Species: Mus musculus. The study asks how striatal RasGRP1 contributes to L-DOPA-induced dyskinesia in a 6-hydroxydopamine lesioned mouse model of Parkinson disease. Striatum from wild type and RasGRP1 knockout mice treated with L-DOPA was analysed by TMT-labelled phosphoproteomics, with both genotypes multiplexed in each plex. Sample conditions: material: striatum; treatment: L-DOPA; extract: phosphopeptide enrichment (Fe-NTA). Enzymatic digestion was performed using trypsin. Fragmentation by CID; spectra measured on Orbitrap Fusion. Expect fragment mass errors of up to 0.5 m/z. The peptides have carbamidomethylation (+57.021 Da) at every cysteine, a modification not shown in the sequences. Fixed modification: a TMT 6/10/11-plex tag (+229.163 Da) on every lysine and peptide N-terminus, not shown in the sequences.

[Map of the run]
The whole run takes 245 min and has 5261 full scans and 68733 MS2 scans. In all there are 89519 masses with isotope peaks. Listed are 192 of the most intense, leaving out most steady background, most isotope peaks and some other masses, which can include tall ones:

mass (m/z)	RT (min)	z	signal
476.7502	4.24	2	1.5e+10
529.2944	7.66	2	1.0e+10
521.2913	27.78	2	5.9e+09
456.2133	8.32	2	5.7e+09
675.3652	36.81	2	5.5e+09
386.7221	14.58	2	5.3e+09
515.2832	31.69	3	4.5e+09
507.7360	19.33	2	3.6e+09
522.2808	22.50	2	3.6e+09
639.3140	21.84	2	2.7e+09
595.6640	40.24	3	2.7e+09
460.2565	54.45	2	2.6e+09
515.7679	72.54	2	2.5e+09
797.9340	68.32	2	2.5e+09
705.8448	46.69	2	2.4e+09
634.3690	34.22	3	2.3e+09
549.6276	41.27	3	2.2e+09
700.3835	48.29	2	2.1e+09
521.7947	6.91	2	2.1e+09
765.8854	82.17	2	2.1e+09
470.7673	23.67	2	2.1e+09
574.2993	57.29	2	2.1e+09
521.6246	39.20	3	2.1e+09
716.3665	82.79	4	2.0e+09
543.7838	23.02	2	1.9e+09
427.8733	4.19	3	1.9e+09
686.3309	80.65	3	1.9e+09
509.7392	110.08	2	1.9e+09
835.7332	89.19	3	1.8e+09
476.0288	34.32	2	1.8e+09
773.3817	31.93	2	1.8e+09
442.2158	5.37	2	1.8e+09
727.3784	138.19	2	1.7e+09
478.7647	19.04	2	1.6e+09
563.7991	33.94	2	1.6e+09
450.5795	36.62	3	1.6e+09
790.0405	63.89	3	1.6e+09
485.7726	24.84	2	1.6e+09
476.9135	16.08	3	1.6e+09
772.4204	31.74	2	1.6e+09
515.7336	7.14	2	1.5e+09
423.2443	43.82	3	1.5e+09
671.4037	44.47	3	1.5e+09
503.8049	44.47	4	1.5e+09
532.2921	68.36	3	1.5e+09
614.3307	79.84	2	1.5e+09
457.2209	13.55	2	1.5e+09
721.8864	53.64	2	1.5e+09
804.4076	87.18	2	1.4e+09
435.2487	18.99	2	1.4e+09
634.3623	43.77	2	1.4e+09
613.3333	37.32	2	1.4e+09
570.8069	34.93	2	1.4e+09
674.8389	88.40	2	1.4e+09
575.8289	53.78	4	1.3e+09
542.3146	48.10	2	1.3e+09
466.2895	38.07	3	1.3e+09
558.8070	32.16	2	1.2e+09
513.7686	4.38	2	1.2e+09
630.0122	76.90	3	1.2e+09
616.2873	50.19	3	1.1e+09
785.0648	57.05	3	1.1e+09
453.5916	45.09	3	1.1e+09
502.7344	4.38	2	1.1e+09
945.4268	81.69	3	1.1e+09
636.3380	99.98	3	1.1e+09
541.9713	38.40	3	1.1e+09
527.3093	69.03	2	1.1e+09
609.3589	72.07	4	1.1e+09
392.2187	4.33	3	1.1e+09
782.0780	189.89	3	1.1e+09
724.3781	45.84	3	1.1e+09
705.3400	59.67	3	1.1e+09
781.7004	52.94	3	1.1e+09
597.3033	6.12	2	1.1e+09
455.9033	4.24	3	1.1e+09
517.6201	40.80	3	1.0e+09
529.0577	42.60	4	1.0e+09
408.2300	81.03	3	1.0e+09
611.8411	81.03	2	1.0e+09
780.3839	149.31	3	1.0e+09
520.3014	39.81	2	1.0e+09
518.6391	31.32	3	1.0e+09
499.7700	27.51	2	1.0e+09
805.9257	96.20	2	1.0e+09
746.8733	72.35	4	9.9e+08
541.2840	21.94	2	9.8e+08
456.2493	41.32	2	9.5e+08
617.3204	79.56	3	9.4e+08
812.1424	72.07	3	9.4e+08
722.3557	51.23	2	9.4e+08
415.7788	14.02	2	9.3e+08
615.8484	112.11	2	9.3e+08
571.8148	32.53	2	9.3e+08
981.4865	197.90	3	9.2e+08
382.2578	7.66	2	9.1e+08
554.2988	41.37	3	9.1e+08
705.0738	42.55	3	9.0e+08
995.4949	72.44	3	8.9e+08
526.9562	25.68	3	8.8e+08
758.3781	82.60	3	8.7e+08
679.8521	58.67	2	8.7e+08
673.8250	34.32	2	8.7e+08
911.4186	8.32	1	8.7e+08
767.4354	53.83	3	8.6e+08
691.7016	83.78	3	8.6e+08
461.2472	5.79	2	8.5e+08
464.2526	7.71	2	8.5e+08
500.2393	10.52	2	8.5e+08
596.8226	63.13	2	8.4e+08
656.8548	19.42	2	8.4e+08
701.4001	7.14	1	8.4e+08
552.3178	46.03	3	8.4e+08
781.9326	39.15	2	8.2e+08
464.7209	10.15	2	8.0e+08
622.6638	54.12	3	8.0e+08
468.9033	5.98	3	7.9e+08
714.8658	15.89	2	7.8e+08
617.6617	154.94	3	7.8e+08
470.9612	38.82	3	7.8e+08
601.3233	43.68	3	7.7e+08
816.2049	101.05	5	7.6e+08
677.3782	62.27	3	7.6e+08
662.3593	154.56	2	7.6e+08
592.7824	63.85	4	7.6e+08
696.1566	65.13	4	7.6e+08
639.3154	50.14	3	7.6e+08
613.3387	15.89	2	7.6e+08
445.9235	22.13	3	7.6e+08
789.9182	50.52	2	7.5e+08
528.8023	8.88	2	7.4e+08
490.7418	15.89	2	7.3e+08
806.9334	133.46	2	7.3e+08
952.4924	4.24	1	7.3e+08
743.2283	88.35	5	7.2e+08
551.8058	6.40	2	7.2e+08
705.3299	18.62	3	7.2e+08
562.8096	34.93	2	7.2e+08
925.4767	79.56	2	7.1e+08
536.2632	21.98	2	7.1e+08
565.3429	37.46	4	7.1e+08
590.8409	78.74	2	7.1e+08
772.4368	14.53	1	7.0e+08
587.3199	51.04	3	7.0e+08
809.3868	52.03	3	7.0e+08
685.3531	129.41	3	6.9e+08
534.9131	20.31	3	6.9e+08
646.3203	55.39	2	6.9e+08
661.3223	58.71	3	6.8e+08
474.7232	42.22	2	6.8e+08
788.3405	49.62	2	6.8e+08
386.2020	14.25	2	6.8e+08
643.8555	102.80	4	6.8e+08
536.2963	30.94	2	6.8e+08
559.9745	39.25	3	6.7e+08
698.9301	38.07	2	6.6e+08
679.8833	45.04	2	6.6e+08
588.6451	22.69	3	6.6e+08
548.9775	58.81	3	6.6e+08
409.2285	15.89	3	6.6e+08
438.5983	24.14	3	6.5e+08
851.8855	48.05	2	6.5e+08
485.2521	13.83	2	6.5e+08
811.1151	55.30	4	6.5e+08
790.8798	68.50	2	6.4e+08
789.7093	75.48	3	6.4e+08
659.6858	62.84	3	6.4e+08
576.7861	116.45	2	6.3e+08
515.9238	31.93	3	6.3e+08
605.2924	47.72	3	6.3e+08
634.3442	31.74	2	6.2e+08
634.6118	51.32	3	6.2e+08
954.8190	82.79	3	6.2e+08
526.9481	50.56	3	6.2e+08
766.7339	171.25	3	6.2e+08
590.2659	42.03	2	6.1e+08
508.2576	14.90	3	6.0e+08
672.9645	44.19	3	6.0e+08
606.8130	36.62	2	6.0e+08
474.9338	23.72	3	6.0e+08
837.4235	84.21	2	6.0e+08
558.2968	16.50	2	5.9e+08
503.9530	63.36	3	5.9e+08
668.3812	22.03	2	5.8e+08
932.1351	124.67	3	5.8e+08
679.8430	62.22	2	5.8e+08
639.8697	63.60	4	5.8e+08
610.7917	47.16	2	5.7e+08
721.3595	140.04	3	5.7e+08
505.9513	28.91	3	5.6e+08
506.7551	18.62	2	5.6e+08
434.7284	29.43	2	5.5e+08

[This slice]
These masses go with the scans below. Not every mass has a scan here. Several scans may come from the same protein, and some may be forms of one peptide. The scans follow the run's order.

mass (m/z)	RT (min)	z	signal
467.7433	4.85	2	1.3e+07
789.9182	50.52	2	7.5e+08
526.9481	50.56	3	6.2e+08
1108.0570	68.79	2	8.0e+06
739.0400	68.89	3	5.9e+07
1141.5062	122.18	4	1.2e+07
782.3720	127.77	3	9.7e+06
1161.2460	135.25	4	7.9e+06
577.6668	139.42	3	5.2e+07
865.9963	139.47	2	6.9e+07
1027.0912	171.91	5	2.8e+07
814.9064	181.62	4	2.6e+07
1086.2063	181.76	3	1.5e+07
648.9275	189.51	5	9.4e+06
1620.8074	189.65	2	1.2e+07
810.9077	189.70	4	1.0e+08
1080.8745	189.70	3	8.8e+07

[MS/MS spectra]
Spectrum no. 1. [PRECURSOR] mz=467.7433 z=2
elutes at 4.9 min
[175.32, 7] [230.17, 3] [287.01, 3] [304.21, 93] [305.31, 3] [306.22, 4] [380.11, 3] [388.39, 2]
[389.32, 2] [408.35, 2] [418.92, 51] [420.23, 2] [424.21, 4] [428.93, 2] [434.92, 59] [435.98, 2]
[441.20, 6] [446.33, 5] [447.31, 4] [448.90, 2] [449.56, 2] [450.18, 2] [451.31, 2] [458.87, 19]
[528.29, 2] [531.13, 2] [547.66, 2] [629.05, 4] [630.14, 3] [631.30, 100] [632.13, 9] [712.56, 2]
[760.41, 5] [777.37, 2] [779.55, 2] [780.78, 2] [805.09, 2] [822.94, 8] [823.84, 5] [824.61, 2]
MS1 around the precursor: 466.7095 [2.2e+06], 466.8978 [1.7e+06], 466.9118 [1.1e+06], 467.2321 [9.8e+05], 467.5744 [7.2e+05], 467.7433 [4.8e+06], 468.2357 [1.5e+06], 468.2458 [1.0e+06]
Best match: no reliable match

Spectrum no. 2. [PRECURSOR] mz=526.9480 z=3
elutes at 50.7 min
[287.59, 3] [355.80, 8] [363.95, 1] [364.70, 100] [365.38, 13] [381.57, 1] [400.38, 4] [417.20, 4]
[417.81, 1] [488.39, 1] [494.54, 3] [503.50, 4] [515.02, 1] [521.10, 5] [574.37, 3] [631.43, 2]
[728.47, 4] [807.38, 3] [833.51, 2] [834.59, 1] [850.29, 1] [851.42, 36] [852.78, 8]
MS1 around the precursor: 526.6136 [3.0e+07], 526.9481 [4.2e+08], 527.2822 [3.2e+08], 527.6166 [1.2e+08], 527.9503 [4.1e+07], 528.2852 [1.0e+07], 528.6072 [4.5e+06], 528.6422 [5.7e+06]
Best match: GQS[Phospho]PTAPGPTK [95%]
From: Microtubule-associated protein 6 (Map6, Q7TSJ2)
What each peak is:
574.37	y3
631.43	y4
728.47	y5
364.70	y5^2+
400.38	y6^2+
851.42	b6
503.50	b8^2+
355.80	y5-18^2+
417.20	b6-18^2+
521.10	p-18^3+

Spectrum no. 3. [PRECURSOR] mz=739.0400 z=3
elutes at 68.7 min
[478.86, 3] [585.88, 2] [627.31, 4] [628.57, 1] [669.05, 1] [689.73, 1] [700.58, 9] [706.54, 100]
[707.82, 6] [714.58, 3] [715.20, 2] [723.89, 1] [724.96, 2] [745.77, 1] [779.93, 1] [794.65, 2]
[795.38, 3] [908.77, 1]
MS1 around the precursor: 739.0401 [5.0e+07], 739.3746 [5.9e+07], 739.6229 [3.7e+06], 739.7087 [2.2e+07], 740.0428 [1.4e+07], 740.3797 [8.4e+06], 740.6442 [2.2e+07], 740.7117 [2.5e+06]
Best match: ATGPAPGPS[Phospho]VDRETVAAPGR [85%]
From: Microtubule-associated protein 6 (Map6, Q7TSJ2)
What each peak is:
627.31	b5
706.54	p-98^3+

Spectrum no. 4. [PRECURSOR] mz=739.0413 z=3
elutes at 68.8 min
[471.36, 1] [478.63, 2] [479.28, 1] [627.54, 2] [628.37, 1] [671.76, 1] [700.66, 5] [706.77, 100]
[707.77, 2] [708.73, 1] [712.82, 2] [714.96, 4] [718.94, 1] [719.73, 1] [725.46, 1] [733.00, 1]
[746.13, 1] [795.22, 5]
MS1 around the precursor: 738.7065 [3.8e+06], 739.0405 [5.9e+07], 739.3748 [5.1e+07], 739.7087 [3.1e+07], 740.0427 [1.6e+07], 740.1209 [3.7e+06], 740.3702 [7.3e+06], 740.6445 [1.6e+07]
Best match: ATGPAPGPS[Phospho]VDRETVAAPGR [75%]; alternatively ATGPAPGPSVDRET[Phospho]VAAPGR [10%]; alternatively AT[Phospho]GPAPGPSVDRETVAAPGR [5%]
Same sequence; the site is what is uncertain.
From: Microtubule-associated protein 6 (Map6, Q7TSJ2)
What each peak is under the best match:
795.22	y15^2+
627.54	b5
706.77	p-98^3+
628.37	b5 iso1

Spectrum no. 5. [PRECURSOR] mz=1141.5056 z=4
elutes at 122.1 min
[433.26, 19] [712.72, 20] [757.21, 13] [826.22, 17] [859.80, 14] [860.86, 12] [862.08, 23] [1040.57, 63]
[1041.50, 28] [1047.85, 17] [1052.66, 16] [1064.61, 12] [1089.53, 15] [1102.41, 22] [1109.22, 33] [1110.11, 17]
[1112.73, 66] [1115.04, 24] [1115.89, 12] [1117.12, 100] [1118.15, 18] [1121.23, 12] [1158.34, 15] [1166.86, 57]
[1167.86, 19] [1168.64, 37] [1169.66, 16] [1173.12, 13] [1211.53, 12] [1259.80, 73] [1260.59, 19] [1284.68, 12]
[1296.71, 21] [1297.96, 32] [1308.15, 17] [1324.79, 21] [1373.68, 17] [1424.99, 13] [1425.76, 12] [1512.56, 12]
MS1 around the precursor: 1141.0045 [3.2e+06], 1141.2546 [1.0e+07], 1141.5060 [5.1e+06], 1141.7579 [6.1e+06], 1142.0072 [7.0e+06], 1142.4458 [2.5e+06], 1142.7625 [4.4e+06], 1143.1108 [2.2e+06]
Best match: FTGYQTIQQQSSSETEGEGGNTADASS[Phospho]EEEGDRVEDGK via the M+1 peak [40%]; alternatively FTGYQTIQQQSSSETEGEGGNTADAS[Phospho]SEEEGDRVEDGK via the M+1 peak [40%]
Same sequence; the site is what is uncertain.
From: Hepatoma-derived growth factor-related protein 3 (Hdgfl3, Q9JMG7), if the peptide is right
What each peak is under the best match:
433.26	y2
1052.66	y17^2+
1166.86	y20^2+
1259.80	y22^2+
1040.57	b7
1168.64	b8
1296.71	b9
1173.12	b20^2+
1373.68	b24^2+
1117.12	p-98^4+
1041.50	b7 iso1
1169.66	b8 iso1

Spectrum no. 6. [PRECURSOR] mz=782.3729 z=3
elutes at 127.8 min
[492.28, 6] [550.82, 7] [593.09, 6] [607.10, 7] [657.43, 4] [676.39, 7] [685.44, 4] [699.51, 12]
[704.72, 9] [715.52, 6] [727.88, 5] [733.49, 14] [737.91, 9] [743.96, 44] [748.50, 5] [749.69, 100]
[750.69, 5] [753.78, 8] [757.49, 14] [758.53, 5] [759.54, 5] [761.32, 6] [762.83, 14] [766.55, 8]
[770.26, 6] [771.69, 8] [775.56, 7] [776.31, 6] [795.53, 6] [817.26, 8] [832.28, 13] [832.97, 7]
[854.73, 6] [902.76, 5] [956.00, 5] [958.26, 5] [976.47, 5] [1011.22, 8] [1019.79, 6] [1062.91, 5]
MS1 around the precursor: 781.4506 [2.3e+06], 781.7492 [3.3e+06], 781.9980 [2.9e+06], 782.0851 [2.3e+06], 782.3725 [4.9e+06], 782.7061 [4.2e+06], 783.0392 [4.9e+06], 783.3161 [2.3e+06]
Best match: SGLGLGAASAS[Phospho]TSGSGPADSVMR [25%]; alternatively SGLGLGAAS[Phospho]ASTSGSGPADSVMR [25%]; alternatively SGLGLGAASASTS[Phospho]GSGPADSVMR [20%]; alternatively SGLGLGAASAST[Phospho]SGSGPADSVMR [10%]
Same sequence; the site is what is uncertain.
From: Microtubule-associated protein 6 (Map6, Q7TSJ2)
What each peak is under the best match:
492.28	y4
832.28	y8
976.47	y10
657.43	b5
685.44	b13^2+
771.69	y16-18^2+
704.72	b14-18^2+
757.49	b15^2+ or a7
749.69	p-98^3+

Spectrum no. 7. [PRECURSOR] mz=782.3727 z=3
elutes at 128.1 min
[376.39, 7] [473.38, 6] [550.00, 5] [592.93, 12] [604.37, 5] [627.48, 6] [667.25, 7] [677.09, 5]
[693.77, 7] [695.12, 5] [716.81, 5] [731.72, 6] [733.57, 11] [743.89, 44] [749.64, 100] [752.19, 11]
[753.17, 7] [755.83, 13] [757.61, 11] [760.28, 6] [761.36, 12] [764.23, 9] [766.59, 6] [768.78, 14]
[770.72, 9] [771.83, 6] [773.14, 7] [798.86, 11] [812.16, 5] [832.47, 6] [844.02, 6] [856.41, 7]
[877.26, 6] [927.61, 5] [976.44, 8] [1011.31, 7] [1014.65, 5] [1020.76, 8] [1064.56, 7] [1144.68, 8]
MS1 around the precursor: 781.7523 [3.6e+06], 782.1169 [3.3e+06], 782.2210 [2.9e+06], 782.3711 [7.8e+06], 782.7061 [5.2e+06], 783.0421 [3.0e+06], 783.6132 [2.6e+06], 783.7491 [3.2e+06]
Best match: SGLGLGAASAS[Phospho]TSGSGPADSVMR [25%]; alternatively SGLGLGAASAST[Phospho]SGSGPADSVMR [15%]; alternatively SGLGLGAASASTS[Phospho]GSGPADSVMR [10%]; alternatively SGLGLGAAS[Phospho]ASTSGSGPADSVMR [5%]
Same sequence; the site is what is uncertain.
From: Microtubule-associated protein 6 (Map6, Q7TSJ2), if the peptide is right
What each peak is under the best match:
832.47	y8
976.44	y10
856.41	b8
1014.65	b10
757.61	b15^2+
927.61	b19^2+
1020.76	b21^2+
592.93	b12-98^2+
749.64	p-98^3+

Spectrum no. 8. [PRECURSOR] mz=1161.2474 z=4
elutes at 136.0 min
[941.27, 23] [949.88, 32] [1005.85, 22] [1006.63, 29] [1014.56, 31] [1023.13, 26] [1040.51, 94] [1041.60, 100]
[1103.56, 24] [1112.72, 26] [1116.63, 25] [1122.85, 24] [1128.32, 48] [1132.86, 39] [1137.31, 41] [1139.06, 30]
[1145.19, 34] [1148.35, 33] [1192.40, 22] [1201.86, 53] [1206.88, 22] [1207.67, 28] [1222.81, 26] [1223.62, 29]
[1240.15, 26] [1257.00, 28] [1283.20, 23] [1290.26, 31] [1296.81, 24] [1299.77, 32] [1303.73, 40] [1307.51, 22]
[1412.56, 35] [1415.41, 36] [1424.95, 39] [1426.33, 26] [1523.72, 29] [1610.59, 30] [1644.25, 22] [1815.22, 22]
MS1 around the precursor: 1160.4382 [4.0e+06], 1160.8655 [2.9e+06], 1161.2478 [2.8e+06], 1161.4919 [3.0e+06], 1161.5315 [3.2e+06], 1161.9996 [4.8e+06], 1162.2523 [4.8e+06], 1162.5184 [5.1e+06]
Best match: no reliable match

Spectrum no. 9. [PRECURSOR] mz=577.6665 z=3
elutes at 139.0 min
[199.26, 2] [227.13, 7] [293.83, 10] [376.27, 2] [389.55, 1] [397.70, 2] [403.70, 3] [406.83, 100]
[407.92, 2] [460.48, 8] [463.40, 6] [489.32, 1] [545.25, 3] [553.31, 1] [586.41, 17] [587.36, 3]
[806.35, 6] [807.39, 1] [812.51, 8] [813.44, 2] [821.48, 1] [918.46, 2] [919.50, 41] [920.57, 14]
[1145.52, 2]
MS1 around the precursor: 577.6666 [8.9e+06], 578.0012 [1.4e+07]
Best match: AQS[Phospho]PLLPEPLK [99%]
From: Microtubule-associated protein 6 (Map6, Q7TSJ2)
What each peak is:
376.27	y1
489.32	y2
586.41	y3
293.83	y3^2+
812.51	y5
406.83	y5^2+
463.40	y6^2+
806.35	b5
403.70	b5^2+
919.50	b6
1145.52	b8
821.48	b6-98
918.46	b7-98
545.25	p-98^3+
587.36	y3 iso1
807.39	b5 iso1
813.44	y5 iso1
920.57	b6 iso1

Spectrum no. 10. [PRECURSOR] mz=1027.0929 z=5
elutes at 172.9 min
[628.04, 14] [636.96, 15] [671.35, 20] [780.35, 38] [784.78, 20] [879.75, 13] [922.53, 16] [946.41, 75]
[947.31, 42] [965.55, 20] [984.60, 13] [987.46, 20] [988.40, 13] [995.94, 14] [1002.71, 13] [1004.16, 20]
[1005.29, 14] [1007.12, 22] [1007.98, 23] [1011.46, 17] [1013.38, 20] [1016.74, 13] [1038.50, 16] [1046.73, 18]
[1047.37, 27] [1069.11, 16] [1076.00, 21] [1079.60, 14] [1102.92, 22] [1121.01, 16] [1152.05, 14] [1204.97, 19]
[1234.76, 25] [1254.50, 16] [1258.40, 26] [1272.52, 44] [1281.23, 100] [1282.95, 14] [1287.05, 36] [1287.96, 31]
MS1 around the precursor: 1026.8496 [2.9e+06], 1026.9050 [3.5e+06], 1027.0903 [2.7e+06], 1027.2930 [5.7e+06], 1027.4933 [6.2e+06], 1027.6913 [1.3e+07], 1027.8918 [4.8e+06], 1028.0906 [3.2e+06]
Best match: unknown

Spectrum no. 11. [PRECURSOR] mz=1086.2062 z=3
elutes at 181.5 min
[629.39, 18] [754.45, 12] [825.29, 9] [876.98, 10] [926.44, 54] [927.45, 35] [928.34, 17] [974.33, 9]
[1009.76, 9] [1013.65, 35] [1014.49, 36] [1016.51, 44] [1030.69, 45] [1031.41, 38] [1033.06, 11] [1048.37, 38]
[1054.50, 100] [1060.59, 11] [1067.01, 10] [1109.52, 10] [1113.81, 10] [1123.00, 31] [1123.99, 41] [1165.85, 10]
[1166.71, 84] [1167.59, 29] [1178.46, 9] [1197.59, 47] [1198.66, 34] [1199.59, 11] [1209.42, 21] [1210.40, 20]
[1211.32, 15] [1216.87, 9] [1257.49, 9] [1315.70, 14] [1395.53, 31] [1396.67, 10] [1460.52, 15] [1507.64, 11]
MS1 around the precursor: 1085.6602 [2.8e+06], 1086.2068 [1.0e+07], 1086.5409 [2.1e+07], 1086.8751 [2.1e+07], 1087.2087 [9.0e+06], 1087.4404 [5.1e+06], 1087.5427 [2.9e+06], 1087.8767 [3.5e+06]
Best match: GTQLPTVSPSPPVM[Oxidation]IPTVPHTEYIEGS[Phospho]P [75%]; alternatively GTQLPTVSPSPPVM[Oxidation]IPTVPHT[Phospho]EYIEGSP [5%]
Same sequence; the site is what is uncertain.
From: Microtubule-associated protein 6 (Map6, Q7TSJ2)
What each peak is under the best match:
1209.42	y10
1030.69	y18^2+
1123.00	y20^2+
1165.85	y21^2+
629.39	b4
926.44	b7
1013.65	b8
1197.59	b10
1014.49	y9-98
927.45	b7 iso1
1198.66	b10 iso1
1210.40	y10 iso1

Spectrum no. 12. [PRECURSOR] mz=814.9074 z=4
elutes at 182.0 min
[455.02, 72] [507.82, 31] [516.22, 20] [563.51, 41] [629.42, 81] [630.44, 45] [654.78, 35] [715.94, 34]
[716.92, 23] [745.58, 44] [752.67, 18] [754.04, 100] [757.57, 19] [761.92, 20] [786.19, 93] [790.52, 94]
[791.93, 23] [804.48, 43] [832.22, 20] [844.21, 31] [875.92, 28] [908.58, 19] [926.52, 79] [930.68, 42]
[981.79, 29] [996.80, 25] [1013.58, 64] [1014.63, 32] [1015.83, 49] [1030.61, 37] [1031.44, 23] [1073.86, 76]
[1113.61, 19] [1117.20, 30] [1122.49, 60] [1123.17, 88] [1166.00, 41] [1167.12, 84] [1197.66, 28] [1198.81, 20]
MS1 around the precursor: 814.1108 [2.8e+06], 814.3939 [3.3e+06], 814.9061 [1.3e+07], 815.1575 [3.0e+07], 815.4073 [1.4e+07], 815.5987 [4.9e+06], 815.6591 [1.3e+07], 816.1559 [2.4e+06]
Best match: GTQLPTVSPSPPVM[Oxidation]IPTVPHTEYIEGS[Phospho]P [65%]; alternatively GTQLPTVSPSPPVM[Oxidation]IPTVPHT[Phospho]EYIEGSP [15%]
Same sequence; the site is what is uncertain.
From: Microtubule-associated protein 6 (Map6, Q7TSJ2)
What each peak is under the best match:
754.04	y13^2+
1030.61	y18^2+
1122.49	y20^2+
1166.00	y21^2+
516.22	b3
629.42	b4
926.52	b7
1013.58	b8
1197.66	b10
875.92	b15^2+
1113.61	y20-18^2+
908.58	b7-18
981.79	y18-98^2+ or y17^2+
790.52	p-98^4+
1014.63	b8 iso1
1198.81	b10 iso1

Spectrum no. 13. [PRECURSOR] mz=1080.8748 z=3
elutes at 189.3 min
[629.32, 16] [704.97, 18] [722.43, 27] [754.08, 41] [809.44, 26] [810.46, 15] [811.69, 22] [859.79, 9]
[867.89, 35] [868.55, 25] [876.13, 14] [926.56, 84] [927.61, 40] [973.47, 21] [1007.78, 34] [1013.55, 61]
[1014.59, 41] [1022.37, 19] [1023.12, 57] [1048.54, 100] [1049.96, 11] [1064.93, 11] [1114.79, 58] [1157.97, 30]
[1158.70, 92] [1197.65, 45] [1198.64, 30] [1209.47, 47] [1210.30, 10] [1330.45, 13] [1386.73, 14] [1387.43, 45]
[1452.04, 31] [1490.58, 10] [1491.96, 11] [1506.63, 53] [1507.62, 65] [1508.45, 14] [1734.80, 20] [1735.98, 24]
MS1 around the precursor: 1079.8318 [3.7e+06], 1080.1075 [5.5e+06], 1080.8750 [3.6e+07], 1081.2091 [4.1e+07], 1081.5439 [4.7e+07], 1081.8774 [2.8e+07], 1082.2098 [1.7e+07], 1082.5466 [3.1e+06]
Best match: GTQLPTVSPSPPVMIPTVPHTEYIEGS[Phospho]P [95%]
From: Microtubule-associated protein 6 (Map6, Q7TSJ2)
What each peak is:
1209.47	y10
1506.63	y13
754.08	y13^2+
876.13	y15^2+
1022.37	y18^2+
1114.79	y20^2+
1157.97	y21^2+
629.32	b4
926.56	b7
1013.55	b8
1197.65	b10
811.69	b14^2+
867.89	b15^2+
1064.93	b19^2+
1330.45	b23^2+
1386.73	b24^2+
704.97	y13-98^2+
973.47	y18-98^2+
809.44	b6-18
1007.78	b18-18^2+
1048.54	p-98^3+
927.61	b7 iso1
1014.59	b8 iso1
1198.64	b10 iso1
1210.30	y10 iso1

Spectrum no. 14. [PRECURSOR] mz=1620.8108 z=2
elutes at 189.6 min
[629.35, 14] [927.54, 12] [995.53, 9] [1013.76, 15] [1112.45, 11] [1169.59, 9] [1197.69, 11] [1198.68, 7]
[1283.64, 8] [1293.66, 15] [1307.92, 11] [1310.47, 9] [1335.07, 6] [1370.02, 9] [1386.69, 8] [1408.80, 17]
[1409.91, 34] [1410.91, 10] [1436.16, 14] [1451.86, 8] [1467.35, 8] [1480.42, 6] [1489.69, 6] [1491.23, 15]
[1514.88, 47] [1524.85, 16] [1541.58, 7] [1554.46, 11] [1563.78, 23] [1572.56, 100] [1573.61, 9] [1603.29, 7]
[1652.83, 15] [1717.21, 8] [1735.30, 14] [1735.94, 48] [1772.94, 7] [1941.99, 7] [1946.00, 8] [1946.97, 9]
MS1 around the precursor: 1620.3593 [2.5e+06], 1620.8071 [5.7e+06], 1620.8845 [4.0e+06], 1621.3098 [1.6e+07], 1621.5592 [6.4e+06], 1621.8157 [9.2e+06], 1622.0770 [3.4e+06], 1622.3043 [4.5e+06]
Same neutral mass as scan 13, in a different charge state and at about the same time. Recurring here: that scan's b4, b8 and b10.
Best match: GTQLPTVSPSPPVMIPTVPHTEYIEGS[Phospho]P [60%]; alternatively GTQLPTVSPSPPVMIPT[Phospho]VPHTEYIEGSP [15%]; alternatively GTQLPTVSPSPPVMIPTVPHT[Phospho]EYIEGSP [5%]; alternatively GTQLPTVSPS[Phospho]PPVMIPTVPHTEYIEGSP [5%]
Same sequence; the site is what is uncertain.
From: Microtubule-associated protein 6 (Map6, Q7TSJ2)
What each peak is under the best match:
1112.45	y9
1409.91	y12
629.35	b4
1013.76	b8
1197.69	b10
1491.23	b13
1735.30	b15
1408.80	y13-98
1489.69	y13-17
1652.83	y15-98
1946.00	y18-98
995.53	b8-18
1717.21	b15-18
1169.59	a10
1198.68	b10 iso1
1410.91	y12 iso1

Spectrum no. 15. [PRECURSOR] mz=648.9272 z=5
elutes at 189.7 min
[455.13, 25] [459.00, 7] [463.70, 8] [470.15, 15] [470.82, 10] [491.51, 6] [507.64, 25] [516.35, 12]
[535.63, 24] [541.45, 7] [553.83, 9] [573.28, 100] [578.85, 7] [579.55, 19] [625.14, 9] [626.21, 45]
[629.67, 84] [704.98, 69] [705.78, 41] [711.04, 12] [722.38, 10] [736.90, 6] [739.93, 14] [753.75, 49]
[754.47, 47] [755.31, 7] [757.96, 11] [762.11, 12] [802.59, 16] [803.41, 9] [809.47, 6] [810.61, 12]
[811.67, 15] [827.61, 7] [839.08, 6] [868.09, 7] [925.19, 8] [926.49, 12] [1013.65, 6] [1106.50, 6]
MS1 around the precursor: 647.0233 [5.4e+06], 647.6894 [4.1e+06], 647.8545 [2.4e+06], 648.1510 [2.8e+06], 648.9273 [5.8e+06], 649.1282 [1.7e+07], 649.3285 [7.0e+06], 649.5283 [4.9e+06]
Same neutral mass as scan 13, at another charge and at about the same time. Shared peaks include scan 13's b7, b8, b14^2+, b15^2+ and y13^2+.
Best match: GTQLPTVSPSPPVMIPTVPHTEYIEGS[Phospho]P [60%]; alternatively GTQLPTVSPS[Phospho]PPVMIPTVPHTEYIEGSP [5%]; alternatively GTQLPTVSPSPPVMIPTVPHT[Phospho]EYIEGSP [5%]; alternatively GTQLPTVSPSPPVMIPTVPHTEY[Phospho]IEGSP [5%]
Same sequence; the site is what is uncertain.
From: Microtubule-associated protein 6 (Map6, Q7TSJ2), if the peptide is right
What each peak is under the best match:
753.75	y13^2+
810.61	y14^2+
516.35	b3
827.61	b6
926.49	b7
1013.65	b8
811.67	b14^2+
868.09	b15^2+
704.98	y13-98^2+
809.47	b6-18
802.59	b14-18^2+
507.64	b8^2+ or y9-98^2+
925.19	y17-98^2+ or y16^2+
629.67	p-98^5+

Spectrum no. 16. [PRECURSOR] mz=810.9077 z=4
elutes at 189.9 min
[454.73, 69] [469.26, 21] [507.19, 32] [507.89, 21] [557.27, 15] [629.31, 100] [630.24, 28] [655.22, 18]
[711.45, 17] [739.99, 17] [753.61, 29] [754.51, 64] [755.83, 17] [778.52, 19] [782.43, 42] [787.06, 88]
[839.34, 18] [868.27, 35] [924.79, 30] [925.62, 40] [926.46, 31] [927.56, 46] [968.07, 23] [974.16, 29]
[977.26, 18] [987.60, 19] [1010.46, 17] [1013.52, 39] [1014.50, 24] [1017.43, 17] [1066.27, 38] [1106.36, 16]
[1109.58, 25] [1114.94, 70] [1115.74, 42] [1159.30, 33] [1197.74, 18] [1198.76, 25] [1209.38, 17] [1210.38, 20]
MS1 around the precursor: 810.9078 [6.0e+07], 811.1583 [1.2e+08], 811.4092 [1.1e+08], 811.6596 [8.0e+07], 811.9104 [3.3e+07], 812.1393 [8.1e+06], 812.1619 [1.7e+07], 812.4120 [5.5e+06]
Same neutral mass as scan 13, in a different charge state. The peaks in common include scan 13's b4, b8, b10, b15^2+, y10 and y20^2+.
Best match: GTQLPTVSPSPPVMIPTVPHTEYIEGS[Phospho]P [70%]; alternatively GTQLPTVSPSPPVMIPTVPHT[Phospho]EYIEGSP [10%]
Same sequence; the site is what is uncertain.
From: Microtubule-associated protein 6 (Map6, Q7TSJ2)
What each peak is under the best match:
469.26	y4
1209.38	y10
925.62	y16^2+
974.16	y17^2+
1066.27	y19^2+
1114.94	y20^2+
629.31	b4
1013.52	b8
1197.74	b10
868.27	b15^2+
1210.38	y11-98
1198.76	y22-18^2+
630.24	b4 iso1

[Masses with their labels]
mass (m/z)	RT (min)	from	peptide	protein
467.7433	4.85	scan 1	unknown	-
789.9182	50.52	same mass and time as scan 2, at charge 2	GQS[Phospho]PTAPGPTK	Map6
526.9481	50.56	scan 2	GQS[Phospho]PTAPGPTK	Map6
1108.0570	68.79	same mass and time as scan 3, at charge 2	ATGPAPGPS[Phospho]VDRETVAAPGR	Map6
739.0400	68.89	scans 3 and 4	ATGPAPGPS[Phospho]VDRETVAAPGR	Map6
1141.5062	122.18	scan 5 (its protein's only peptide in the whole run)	FTGYQTIQQQSSSETEGEGGNTADASS[Phospho]EEEGDRVEDGK via the M+1 peak (only a guess)	Hdgfl3, if the peptide is right (rests on one peptide)
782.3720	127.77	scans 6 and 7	SGLGLGAASAS[Phospho]TSGSGPADSVMR (site uncertain)	Map6
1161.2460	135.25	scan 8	unknown	-
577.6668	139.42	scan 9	AQS[Phospho]PLLPEPLK	Map6
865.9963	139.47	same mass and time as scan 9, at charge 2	AQS[Phospho]PLLPEPLK	Map6
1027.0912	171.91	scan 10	unknown	-
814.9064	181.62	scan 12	GTQLPTVSPSPPVM[Oxidation]IPTVPHTEYIEGS[Phospho]P (site uncertain)	Map6
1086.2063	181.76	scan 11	GTQLPTVSPSPPVM[Oxidation]IPTVPHTEYIEGS[Phospho]P (site uncertain)	Map6
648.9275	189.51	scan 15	GTQLPTVSPSPPVMIPTVPHTEYIEGS[Phospho]P (uncertain)	Map6, if the peptide is right
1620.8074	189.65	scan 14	GTQLPTVSPSPPVMIPTVPHTEYIEGS[Phospho]P (site uncertain)	Map6
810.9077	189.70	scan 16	GTQLPTVSPSPPVMIPTVPHTEYIEGS[Phospho]P (site uncertain)	Map6
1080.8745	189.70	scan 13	GTQLPTVSPSPPVMIPTVPHTEYIEGS[Phospho]P	Map6

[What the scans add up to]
- Scans 2, 3, 4, 6, 9, 11, 12, 13, 14 and 16: 5 peptides of Microtubule-associated protein 6 (Map6, Q7TSJ2). These scans cover residues 78-120, 630-640, 685-695 and 879-906 of its 906 residues. Scans 7 and 15 may belong here too.